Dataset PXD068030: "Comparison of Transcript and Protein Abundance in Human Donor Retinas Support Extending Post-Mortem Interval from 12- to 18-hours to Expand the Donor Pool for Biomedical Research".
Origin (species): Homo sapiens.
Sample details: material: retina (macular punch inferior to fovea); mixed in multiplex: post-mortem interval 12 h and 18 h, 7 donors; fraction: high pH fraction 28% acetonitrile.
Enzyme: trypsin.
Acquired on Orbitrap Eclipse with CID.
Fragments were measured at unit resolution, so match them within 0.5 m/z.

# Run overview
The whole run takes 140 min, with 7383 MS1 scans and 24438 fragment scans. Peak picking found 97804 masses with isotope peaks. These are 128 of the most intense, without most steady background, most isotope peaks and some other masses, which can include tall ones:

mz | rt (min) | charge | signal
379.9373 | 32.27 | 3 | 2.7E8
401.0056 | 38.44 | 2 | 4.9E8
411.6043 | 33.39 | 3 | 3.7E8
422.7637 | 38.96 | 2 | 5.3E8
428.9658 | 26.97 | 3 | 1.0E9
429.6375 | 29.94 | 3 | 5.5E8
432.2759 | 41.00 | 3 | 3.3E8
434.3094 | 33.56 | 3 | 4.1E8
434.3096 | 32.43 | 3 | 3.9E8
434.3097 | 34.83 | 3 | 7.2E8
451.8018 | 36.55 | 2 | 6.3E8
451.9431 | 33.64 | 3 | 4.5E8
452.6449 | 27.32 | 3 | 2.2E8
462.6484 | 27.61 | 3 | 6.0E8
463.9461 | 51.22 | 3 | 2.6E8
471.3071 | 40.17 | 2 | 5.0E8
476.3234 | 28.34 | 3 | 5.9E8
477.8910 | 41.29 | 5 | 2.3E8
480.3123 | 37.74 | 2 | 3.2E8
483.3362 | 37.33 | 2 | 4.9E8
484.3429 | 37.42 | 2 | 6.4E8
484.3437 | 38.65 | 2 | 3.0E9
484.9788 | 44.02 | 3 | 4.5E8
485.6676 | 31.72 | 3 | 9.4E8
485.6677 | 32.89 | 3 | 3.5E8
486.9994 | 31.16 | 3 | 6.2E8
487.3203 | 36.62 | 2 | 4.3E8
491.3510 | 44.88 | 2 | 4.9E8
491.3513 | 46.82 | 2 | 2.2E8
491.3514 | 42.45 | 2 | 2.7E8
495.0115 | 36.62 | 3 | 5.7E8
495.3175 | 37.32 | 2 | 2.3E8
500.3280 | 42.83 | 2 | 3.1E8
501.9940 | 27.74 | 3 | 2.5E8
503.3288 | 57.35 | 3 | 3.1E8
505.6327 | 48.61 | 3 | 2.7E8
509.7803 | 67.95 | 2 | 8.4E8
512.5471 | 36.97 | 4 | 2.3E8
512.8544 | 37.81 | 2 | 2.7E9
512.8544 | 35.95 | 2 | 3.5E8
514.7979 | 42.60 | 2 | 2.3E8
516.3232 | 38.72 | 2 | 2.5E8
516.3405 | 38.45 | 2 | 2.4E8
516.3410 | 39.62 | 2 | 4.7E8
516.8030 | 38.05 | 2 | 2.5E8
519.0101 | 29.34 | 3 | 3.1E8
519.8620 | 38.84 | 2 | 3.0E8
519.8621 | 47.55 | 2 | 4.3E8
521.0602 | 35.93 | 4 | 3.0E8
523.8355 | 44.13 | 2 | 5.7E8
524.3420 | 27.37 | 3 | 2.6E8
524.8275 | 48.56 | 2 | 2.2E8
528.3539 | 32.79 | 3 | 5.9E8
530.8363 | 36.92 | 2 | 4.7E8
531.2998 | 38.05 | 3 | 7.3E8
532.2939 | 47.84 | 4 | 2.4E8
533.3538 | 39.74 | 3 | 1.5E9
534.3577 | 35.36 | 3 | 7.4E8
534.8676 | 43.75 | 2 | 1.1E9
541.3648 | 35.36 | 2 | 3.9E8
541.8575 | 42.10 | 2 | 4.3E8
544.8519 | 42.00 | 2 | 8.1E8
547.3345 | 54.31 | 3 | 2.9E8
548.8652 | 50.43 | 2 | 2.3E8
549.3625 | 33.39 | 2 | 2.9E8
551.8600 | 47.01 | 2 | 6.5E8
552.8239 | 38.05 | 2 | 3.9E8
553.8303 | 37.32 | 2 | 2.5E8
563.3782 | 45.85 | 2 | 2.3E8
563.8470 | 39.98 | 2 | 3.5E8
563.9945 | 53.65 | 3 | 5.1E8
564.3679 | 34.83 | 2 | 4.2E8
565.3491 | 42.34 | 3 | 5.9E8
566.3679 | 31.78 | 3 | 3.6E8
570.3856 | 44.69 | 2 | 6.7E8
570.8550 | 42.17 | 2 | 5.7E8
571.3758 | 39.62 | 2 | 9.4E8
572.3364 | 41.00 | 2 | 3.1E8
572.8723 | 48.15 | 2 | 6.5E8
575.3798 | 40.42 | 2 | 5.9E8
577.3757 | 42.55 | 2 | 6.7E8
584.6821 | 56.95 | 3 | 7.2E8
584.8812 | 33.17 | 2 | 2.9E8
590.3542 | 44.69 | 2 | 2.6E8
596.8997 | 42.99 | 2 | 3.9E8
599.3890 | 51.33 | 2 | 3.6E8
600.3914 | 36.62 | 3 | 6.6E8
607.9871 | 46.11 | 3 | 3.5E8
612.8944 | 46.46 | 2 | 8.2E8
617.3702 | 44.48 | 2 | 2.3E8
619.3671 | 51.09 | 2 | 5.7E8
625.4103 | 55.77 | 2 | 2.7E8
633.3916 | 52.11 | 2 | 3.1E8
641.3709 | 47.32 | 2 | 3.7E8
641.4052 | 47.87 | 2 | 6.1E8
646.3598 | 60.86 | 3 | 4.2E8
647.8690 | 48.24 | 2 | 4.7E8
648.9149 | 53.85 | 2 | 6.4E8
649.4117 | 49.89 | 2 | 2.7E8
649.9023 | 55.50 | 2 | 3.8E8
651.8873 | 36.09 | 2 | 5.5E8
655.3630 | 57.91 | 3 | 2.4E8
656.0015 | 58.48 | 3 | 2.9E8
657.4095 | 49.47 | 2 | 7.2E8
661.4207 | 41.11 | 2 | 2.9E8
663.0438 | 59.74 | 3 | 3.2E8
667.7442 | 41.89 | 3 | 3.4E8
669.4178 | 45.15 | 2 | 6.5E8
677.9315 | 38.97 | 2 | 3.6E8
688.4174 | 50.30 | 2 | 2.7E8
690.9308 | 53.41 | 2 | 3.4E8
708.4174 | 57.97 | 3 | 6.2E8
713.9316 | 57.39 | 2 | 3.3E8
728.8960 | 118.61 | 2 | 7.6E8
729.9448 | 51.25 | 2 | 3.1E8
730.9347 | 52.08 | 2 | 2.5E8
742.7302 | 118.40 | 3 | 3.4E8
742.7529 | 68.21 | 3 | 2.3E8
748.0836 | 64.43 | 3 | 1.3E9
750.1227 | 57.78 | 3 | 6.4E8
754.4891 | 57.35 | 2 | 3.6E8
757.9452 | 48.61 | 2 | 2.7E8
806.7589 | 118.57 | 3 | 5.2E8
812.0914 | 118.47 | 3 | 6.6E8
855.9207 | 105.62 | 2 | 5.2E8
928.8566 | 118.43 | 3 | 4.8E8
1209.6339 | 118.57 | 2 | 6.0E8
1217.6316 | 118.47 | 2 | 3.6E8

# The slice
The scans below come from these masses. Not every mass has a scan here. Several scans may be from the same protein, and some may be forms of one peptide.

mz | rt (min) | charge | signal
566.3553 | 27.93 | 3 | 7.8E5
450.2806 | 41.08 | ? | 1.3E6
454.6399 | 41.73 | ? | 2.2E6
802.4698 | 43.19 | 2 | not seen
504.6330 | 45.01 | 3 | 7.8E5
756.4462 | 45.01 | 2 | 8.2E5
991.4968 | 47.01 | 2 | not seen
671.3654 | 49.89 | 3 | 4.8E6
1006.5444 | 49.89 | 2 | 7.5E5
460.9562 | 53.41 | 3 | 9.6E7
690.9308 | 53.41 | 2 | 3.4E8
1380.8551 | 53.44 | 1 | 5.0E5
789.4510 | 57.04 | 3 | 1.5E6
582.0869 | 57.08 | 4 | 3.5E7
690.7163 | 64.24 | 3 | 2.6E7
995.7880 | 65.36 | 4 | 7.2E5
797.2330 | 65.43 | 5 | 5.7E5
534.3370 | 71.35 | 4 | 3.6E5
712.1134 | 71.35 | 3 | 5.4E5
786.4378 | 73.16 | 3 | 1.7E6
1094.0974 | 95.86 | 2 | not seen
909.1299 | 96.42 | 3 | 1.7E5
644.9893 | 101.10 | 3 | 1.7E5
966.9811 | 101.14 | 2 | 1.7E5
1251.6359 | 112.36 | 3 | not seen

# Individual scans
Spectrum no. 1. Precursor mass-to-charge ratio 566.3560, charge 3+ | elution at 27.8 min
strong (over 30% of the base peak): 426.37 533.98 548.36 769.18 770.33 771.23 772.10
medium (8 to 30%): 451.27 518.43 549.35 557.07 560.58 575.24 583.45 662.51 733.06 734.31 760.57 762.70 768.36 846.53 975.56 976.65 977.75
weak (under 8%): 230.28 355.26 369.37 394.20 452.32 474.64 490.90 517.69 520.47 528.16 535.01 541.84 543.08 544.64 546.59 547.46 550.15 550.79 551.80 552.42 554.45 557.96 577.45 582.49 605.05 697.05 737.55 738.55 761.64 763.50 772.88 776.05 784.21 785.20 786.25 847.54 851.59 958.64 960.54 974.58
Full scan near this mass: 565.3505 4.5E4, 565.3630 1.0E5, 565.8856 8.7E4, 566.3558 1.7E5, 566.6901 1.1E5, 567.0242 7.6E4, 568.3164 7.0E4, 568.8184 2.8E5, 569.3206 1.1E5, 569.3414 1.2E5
Assignment: [TMTpro]-K[TMTpro]NPSNPK[TMTpro], 99%
Annotated peaks:
mz,ion
426.37,b2(2+)
451.27,y1
518.43,b4(2+)
548.36,y2
549.35,y2 isotope
560.58,precursor-18(3+)
575.24,b5(2+)
662.51,y3
737.55,b1
846.53,y5
847.54,y5 isotope
851.59,b2
960.54,y6

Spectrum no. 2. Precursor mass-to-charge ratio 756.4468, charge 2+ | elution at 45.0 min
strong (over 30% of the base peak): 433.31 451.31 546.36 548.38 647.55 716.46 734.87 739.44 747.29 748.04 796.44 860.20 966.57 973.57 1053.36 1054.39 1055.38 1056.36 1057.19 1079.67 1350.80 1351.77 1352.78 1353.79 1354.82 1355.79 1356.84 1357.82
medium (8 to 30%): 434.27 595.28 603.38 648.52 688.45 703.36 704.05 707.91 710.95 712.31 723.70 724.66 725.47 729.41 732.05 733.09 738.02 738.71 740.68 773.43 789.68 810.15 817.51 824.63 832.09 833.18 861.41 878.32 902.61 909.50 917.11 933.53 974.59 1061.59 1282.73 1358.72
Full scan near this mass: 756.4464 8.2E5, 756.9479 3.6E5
Assignment: [TMTpro]-QLGLGC[Carbamidomethyl]QK[TMTpro], 99%
Annotated peaks:
mz,ion
433.31,b1
434.27,b1 isotope
451.31,y1
546.36,b2
603.38,b3
688.45,a4
716.46,b4
739.44,y3
747.29,precursor-18(2+)
773.43,b5
796.44,y4
909.50,y5
933.53,b6
966.57,y6
1061.59,b7
1079.67,y7

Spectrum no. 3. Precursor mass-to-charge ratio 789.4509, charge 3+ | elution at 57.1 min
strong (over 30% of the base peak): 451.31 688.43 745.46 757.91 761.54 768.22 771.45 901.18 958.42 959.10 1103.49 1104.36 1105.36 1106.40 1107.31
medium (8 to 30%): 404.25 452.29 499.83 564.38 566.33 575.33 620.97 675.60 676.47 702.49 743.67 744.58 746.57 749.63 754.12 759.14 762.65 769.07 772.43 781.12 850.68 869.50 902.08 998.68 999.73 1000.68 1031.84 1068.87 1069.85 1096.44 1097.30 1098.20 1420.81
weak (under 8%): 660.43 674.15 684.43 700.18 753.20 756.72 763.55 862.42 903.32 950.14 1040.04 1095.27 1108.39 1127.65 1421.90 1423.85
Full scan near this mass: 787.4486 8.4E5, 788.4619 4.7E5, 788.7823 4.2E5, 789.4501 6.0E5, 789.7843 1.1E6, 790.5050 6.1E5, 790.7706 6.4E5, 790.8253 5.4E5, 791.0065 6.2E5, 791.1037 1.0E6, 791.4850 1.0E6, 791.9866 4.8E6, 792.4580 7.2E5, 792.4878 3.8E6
Assignment: [TMTpro]-FNTSDVSAIEK[TMTpro]N[Deamidated]K[TMTpro], 99%
Annotated peaks:
mz,ion
451.31,y1
499.83,y3(2+)
566.33,y2 or b2
700.18,y7(2+)
749.63,y8(2+)
850.68,y10(2+)
869.50,b5
901.18,y11(2+) or b11(2+)
958.42,b12(2+) or y12(2+)
998.68,y3
1127.65,y4

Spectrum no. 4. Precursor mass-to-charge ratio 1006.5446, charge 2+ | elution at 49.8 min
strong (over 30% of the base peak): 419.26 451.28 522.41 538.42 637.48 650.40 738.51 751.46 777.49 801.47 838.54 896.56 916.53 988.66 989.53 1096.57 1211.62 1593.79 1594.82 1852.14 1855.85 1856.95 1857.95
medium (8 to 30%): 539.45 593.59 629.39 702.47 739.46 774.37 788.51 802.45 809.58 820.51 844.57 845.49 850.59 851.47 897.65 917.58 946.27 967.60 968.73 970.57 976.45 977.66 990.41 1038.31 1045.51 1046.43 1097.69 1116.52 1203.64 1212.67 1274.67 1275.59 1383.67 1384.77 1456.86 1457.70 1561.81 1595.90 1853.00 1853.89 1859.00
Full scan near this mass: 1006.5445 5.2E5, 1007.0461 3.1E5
Assignment: [TMTpro]-NPLGDDEASATVSK[TMTpro], 99%
Annotated peaks:
mz,ion
419.26,b1
451.28,y1
538.42,y2
539.45,y2 isotope
629.39,b3
637.48,y3
738.51,y4
739.46,y4 isotope
788.51,y13-18(2+)
801.47,b5
802.45,b5 isotope
809.58,y5
896.56,y6
897.65,y6 isotope
916.53,b6
917.58,b6 isotope
967.60,y7
1045.51,b7
1096.57,y8
1097.69,y8 isotope
1116.52,b8
1203.64,b9
1211.62,y9
1212.67,y9 isotope
1274.67,b10
1275.59,b10 isotope
1383.67,y11
1384.77,y11 isotope
1457.70,b12-17
1561.81,b13
1593.79,y13

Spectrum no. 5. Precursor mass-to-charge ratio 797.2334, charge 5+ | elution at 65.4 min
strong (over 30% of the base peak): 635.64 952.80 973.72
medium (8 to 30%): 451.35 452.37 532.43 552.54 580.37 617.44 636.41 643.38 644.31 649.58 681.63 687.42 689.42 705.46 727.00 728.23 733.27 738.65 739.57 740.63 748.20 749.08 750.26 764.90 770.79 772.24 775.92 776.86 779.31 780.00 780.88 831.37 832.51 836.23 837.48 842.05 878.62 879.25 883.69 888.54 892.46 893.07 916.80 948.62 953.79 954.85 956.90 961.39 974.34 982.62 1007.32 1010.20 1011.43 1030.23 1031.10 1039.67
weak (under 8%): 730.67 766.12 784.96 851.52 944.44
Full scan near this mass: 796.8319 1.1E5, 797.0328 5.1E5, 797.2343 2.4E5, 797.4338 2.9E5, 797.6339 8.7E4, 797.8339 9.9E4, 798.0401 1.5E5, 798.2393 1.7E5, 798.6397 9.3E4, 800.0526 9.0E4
Assignment: [TMTpro]-ATDGVTLTGINQTGDQSLPSK[TMTpro]PSSVSSYEK[TMTpro] as its M+2 isotope, 90%
Annotated peaks:
mz,ion
451.35,y1
452.37,y1 isotope
580.37,y2
851.52,y10-18(2+)
944.44,b7-18
952.80,y12(2+)
982.62,b17(2+)

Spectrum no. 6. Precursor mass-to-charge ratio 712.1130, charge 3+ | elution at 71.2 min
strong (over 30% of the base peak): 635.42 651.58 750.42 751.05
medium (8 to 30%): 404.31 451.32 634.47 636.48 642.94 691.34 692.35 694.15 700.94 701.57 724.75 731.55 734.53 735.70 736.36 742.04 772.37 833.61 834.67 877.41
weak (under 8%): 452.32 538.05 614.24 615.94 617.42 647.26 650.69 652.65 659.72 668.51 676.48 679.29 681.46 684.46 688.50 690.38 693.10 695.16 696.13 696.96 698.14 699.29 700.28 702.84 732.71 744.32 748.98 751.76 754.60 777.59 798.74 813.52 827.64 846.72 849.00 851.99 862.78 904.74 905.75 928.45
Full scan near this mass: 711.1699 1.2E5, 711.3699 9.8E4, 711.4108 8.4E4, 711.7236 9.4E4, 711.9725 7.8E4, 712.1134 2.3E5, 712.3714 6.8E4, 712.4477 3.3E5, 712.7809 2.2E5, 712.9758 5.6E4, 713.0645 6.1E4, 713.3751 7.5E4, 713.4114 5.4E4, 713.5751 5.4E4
Assignment: [TMTpro]-VPPPPPIARAVVPSK[TMTpro] as its M+1 isotope, 90%
Annotated peaks:
mz,ion
404.31,b1
451.32,y1
452.32,y1 isotope
617.42,y3-18
635.42,y3
636.48,y3 isotope
700.94,b11(2+)
734.53,y4
735.70,y4 isotope
750.42,b12(2+)
833.61,y5

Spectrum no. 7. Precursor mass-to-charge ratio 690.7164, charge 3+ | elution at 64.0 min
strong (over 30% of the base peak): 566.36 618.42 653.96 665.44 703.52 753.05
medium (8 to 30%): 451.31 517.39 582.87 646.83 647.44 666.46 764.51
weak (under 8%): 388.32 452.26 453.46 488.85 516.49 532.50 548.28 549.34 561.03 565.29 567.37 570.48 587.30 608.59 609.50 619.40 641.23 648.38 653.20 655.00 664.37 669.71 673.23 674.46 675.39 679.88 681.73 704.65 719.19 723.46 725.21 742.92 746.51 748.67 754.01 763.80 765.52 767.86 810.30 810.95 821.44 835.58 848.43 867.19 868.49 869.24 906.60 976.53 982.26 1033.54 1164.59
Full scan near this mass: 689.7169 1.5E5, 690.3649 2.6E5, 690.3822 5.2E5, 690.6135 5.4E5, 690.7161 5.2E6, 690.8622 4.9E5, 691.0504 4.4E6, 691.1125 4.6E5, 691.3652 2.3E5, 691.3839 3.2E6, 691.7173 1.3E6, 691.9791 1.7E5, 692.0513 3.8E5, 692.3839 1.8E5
Assignment: [TMTpro]-AAQLC[Carbamidomethyl]GAGMAAVVDK[TMTpro], 99%
Annotated peaks:
mz,ion
451.31,y1
452.26,y1 isotope
488.85,b7(2+)
517.39,b8(2+)
566.36,y2
567.37,y2 isotope
582.87,b9(2+)
618.42,b10(2+)
647.44,y3-18
648.38,y3-18 isotope
653.96,b11(2+)
665.44,y3
666.46,y3 isotope
703.52,b12(2+)
748.67,y12(2+)
753.05,b13(2+)
764.51,y4
765.52,y4 isotope
835.58,y5
848.43,b5
906.60,y6
976.53,b7
1033.54,b8
1164.59,b9

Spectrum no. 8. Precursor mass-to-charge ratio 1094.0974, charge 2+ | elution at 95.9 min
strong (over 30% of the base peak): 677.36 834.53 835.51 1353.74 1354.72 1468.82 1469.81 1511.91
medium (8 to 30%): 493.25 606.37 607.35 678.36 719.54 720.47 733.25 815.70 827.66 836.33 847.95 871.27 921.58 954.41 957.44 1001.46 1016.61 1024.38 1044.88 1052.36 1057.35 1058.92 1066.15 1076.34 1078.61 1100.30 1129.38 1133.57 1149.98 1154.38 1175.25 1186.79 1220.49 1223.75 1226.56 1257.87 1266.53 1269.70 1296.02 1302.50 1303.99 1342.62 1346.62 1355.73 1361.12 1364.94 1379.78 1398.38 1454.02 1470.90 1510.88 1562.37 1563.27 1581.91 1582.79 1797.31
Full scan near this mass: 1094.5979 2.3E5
Assignment: [TMTpro]-STLIN[Deamidated]SLFLTDLYPER, 75%
Annotated peaks:
mz,ion
493.25,b2
606.37,b3
607.35,b3 isotope
677.36,y5
678.36,y5 isotope
719.54,b4
720.47,b4 isotope
834.53,b5
835.51,b5 isotope
847.95,y14(2+)
921.58,b6
1016.61,b7-18
1353.74,y11
1468.82,y12
1510.88,b11
1581.91,y13
1582.79,y13 isotope

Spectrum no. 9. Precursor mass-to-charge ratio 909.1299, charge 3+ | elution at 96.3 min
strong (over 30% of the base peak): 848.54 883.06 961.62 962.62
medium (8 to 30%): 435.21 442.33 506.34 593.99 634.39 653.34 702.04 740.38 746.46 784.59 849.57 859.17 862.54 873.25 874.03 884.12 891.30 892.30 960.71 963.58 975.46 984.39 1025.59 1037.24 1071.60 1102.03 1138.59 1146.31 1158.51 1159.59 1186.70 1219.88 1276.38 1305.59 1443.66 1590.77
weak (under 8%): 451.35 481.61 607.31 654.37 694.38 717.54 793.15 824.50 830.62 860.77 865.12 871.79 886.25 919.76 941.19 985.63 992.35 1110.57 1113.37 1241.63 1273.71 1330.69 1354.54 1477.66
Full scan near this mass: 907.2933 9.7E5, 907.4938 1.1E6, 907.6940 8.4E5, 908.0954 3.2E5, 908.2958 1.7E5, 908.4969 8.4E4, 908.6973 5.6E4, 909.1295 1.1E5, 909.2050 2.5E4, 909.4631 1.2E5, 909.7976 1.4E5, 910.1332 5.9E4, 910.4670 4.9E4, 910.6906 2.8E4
Assignment: [TMTpro]-ETVTILPGASFFSSDESFAM[Oxidation]IR, 99%
Annotated peaks:
mz,ion
435.21,y3
506.34,y4
593.99,b9(2+)
634.39,b3
653.34,y5
654.37,y5 isotope
702.04,b11-18(2+)
740.38,y6
784.59,b12(2+)
830.62,b5-18
848.54,b5
849.57,b5 isotope
862.54,b14-18(2+)
874.03,y16-18(2+)
883.06,y16(2+)
961.62,b6
962.62,b6 isotope
984.39,y8
1037.24,b17(2+)
1071.60,y9
1110.57,b18(2+)
1146.31,b19(2+)
1158.51,y10
1159.59,y10 isotope
1186.70,b9
1219.88,b20(2+)
1273.71,b10
1276.38,b21(2+)
1305.59,y11

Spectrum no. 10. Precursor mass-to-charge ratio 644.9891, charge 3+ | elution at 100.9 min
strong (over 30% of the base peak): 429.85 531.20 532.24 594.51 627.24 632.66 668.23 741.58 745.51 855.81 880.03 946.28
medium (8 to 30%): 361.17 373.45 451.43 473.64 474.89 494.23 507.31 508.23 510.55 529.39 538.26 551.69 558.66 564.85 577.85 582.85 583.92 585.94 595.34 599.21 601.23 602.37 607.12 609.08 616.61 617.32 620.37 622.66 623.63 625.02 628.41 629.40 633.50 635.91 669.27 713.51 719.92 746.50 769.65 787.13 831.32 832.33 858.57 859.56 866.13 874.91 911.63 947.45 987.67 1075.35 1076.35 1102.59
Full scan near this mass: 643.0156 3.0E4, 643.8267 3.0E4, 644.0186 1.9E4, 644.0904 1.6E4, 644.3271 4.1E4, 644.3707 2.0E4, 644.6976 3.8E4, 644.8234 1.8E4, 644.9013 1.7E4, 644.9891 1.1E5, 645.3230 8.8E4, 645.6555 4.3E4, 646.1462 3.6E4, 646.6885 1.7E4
Assignment: [TMTpro]-VLDILEDYC[Carbamidomethyl]M[Oxidation]WR, 99%
Annotated peaks:
mz,ion
361.17,y2
473.64,y6(2+)
494.23,b6(2+)
508.23,y3
538.26,y7(2+)
594.51,y8(2+)
668.23,y4
669.27,y4 isotope
713.51,b9(2+)
745.51,b4
746.50,b4 isotope
787.13,b10(2+)
831.32,y5
832.33,y5 isotope
858.57,b5
859.56,b5 isotope
880.03,b11(2+)
946.28,y6
947.45,y6 isotope
987.67,b6
1075.35,y7
1076.35,y7 isotope
1102.59,b7

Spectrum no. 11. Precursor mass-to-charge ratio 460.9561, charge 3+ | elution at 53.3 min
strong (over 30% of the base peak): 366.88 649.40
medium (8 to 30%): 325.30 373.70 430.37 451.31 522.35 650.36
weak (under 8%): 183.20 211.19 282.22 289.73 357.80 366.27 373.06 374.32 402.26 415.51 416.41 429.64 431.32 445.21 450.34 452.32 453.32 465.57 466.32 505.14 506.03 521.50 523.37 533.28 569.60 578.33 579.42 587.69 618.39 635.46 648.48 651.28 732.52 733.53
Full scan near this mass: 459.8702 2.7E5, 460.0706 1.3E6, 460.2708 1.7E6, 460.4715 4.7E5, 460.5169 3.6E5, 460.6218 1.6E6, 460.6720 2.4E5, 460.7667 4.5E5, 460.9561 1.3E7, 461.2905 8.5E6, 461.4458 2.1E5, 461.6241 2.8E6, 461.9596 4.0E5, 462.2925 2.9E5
Assignment: [TMTpro]-MAAAPALK[TMTpro], 90%; else [TMTpro]-SAWPLAK[TMTpro], 5%
Another sequence also explains some of the peaks.
Annotated peaks under the best match:
mz,ion
325.30,b4(2+)
366.88,y4(2+)
373.70,b5(2+)
451.31,y1
452.32,y1 isotope
578.33,b3
579.42,b3 isotope
635.46,y3
649.40,b4
650.36,b4 isotope
732.52,y4
733.53,y4 isotope

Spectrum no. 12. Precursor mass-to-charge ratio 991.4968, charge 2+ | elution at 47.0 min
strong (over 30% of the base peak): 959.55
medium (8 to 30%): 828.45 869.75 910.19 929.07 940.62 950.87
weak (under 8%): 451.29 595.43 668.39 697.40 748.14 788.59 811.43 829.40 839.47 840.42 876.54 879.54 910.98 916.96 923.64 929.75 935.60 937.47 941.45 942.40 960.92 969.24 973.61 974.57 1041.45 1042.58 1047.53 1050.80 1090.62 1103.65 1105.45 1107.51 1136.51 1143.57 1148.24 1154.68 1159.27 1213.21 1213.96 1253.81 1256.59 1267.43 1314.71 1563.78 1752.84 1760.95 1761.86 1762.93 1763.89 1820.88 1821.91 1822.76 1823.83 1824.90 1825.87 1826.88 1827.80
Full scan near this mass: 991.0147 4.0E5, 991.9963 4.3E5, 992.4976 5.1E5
Assignment: [TMTpro]-NC[Carbamidomethyl]M[Oxidation]LTTIC[Carbamidomethyl]C[Carbamidomethyl]GK[TMTpro], 90%
Annotated peaks:
mz,ion
668.39,y3
828.45,y4
829.40,y4 isotope
940.62,b5
1042.58,y6
1136.51,b7-18
1143.57,y7
1314.71,b8

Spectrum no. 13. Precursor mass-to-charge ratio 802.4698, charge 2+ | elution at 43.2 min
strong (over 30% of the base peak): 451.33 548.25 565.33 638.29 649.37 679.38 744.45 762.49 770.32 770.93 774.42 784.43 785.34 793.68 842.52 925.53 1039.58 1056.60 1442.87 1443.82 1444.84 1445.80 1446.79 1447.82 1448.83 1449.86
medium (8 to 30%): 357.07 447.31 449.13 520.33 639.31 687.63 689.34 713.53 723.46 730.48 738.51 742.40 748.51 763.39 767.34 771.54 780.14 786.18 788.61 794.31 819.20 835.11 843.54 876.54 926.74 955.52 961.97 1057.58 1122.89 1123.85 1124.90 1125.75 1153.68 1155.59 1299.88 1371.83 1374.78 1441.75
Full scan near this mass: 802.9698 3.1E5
Assignment: [TMTpro]-GSVTIYNNK[TMTpro], 99%
Annotated peaks:
mz,ion
449.13,b2
451.33,y1
520.33,a3
548.25,b3
565.33,y2
649.37,b4
679.38,y3
744.45,b5-18
762.49,b5
763.39,b5 isotope
793.68,precursor-18(2+)
842.52,y4
843.54,y4 isotope
925.53,b6
955.52,y5
1039.58,b7
1056.60,y6
1057.58,y6 isotope
1153.68,b8
1155.59,y7

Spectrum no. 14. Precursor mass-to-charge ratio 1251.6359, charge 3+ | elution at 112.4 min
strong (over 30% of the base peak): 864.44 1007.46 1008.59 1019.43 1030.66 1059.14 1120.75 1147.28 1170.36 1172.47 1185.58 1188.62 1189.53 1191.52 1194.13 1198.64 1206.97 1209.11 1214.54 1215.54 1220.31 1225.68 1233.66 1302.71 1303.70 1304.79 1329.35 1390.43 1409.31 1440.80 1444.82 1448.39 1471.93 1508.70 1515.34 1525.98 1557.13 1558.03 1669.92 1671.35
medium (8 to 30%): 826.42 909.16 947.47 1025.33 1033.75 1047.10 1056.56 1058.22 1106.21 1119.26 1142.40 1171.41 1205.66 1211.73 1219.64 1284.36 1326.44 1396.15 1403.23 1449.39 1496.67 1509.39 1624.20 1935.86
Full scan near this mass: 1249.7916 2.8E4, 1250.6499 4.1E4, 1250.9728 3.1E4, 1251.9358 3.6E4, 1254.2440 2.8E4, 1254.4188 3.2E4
Assignment: [TMTpro]-AGGLGINLATADVVILYDSDWN[Deamidated]PQVDLQAM[Oxidation]DR as its M+1 isotope, 25%; else [TMTpro]-AGGLGIN[Deamidated]LATADVVILYDSDWNPQVDLQAM[Oxidation]DR as its M+1 isotope, 25%; else [TMTpro]-AGGLGINLATADVVILYDSDWNPQVDLQAM[Oxidation]DR as its M+2 isotope, 5%
The 1 Da shift has two readings: isotope or deamidation.
Annotated peaks under the best match:
mz,ion
864.44,y7
1188.62,y10
1189.53,y10 isotope
1444.82,b25(2+)
1669.92,b15

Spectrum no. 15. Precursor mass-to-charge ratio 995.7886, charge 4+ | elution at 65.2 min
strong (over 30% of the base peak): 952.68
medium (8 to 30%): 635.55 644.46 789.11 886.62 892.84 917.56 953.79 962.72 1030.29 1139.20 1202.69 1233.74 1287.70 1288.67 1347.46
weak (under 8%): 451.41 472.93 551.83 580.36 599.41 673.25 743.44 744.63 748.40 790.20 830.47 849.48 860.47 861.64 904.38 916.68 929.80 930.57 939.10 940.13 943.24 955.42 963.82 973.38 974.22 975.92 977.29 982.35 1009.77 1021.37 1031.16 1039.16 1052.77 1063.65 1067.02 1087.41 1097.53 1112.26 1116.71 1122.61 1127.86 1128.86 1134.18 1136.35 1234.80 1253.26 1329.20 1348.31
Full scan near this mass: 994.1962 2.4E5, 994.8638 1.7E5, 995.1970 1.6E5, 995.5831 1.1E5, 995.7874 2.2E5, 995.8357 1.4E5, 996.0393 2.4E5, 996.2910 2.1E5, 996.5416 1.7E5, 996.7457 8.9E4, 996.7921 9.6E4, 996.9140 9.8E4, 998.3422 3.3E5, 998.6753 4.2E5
Assignment: [TMTpro]-ATDGVTLTGINQTGDQSLPSK[TMTpro]PSSVSSYEK[TMTpro], 99%
Annotated peaks:
mz,ion
451.41,y1
580.36,y2
644.46,y9(2+)
743.44,y3
748.40,b5
789.11,b13(2+)
830.47,y4
849.48,b6
917.56,y5
939.10,b16(2+)
952.68,y12(2+)
962.72,b7
963.82,b7 isotope
1030.29,b18-18(2+)
1063.65,b8
1116.71,y15(2+)
1202.69,y17(2+)
1233.74,b10
1234.80,b10 isotope
1253.26,y18(2+)
1287.70,y9
1288.67,y9 isotope
1347.46,b21(2+)

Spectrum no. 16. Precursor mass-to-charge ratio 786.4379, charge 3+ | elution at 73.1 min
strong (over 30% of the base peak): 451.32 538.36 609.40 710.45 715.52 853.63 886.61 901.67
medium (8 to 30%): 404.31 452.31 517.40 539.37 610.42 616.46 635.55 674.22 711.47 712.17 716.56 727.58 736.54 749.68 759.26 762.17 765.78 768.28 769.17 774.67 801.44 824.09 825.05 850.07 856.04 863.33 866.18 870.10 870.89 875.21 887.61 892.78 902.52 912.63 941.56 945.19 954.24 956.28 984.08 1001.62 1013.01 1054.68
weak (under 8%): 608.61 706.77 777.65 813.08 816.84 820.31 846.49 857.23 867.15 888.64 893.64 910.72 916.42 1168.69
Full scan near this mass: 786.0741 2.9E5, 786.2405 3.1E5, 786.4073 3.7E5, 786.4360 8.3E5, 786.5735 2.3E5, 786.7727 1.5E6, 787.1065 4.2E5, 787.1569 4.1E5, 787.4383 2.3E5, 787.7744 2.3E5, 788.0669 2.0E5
Assignment: [TMTpro]-VIVVGNPANTNC[Trioxidation]LTASK[TMTpro], 80%
Annotated peaks:
mz,ion
404.31,b1
451.32,y1
452.31,y1 isotope
517.40,b2
538.36,y2
539.37,y2 isotope
609.40,y3
610.42,y3 isotope
616.46,b3
635.55,b10(2+)
710.45,y4
711.47,y4 isotope
715.52,b4
716.56,b4 isotope
736.54,y11(2+)
813.08,y13-18(2+)
866.18,b14-18(2+)
875.21,b14(2+)
886.61,b6
887.61,b6 isotope
901.67,b15-18(2+)
910.72,b15(2+)
945.19,b16-18(2+)
954.24,b16(2+)
1054.68,b8
1168.69,b9

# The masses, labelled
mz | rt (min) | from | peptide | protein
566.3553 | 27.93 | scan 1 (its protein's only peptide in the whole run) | [TMTpro]-K[TMTpro]NPSNPK[TMTpro] | QRICH1 (rests on one peptide)
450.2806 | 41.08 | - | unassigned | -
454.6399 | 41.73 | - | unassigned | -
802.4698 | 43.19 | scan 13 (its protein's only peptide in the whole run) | [TMTpro]-GSVTIYNNK[TMTpro] | ABCA8 (rests on one peptide)
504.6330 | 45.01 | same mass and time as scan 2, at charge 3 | [TMTpro]-QLGLGC[Carbamidomethyl]QK[TMTpro] | ACY1
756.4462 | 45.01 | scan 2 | [TMTpro]-QLGLGC[Carbamidomethyl]QK[TMTpro] | ACY1
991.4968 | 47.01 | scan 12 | [TMTpro]-NC[Carbamidomethyl]M[Oxidation]LTTIC[Carbamidomethyl]C[Carbamidomethyl]GK[TMTpro] | RHO
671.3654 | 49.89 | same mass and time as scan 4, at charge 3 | [TMTpro]-NPLGDDEASATVSK[TMTpro] | RHO
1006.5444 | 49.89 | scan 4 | [TMTpro]-NPLGDDEASATVSK[TMTpro] | RHO
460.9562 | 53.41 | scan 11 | [TMTpro]-MAAAPALK[TMTpro] | MAN2C1
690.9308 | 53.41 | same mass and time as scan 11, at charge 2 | [TMTpro]-MAAAPALK[TMTpro] | MAN2C1
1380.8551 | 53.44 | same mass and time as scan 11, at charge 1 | [TMTpro]-MAAAPALK[TMTpro] | MAN2C1
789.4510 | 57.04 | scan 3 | [TMTpro]-FNTSDVSAIEK[TMTpro]N[Deamidated]K[TMTpro] | HK1
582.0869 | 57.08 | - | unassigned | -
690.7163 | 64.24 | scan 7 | [TMTpro]-AAQLC[Carbamidomethyl]GAGMAAVVDK[TMTpro] | HK1
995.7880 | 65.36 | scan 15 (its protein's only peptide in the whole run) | [TMTpro]-ATDGVTLTGINQTGDQSLPSK[TMTpro]PSSVSSYEK[TMTpro] | a variant or close relative of PACSIN2 (rests on one peptide)
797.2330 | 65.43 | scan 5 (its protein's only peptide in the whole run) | [TMTpro]-ATDGVTLTGINQTGDQSLPSK[TMTpro]PSSVSSYEK[TMTpro] as its M+2 isotope | a variant or close relative of PACSIN2 (rests on one peptide)
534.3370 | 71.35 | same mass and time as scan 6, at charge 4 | [TMTpro]-VPPPPPIARAVVPSK[TMTpro] as its M+1 isotope | HNRNPC
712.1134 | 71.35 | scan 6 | [TMTpro]-VPPPPPIARAVVPSK[TMTpro] as its M+1 isotope | HNRNPC
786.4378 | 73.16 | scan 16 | [TMTpro]-VIVVGNPANTNC[Trioxidation]LTASK[TMTpro] (uncertain) | MDH1, if the peptide is right
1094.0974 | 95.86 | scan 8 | [TMTpro]-STLIN[Deamidated]SLFLTDLYPER (uncertain) | SEPTIN2, if the peptide is right
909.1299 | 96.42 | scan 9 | [TMTpro]-ETVTILPGASFFSSDESFAM[Oxidation]IR | OXCT1
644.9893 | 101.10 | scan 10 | [TMTpro]-VLDILEDYC[Carbamidomethyl]M[Oxidation]WR | SMARCA5
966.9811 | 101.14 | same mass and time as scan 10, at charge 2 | [TMTpro]-VLDILEDYC[Carbamidomethyl]M[Oxidation]WR | SMARCA5
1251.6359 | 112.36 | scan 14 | [TMTpro]-AGGLGINLATADVVILYDSDWN[Deamidated]PQVDLQAM[Oxidation]DR as its M+1 isotope (only a guess) | SMARCA5, if the peptide is right

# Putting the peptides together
- Scans 3 and 7: 2 peptides of Hexokinase-1 (HK1, P19367). These scans cover residues 334-346 and 830-844 of its 917 residues.
- Scans 4 and 12: 2 peptides of Rhodopsin (RHO, P08100). These scans cover residues 315-339 of its 348 residues.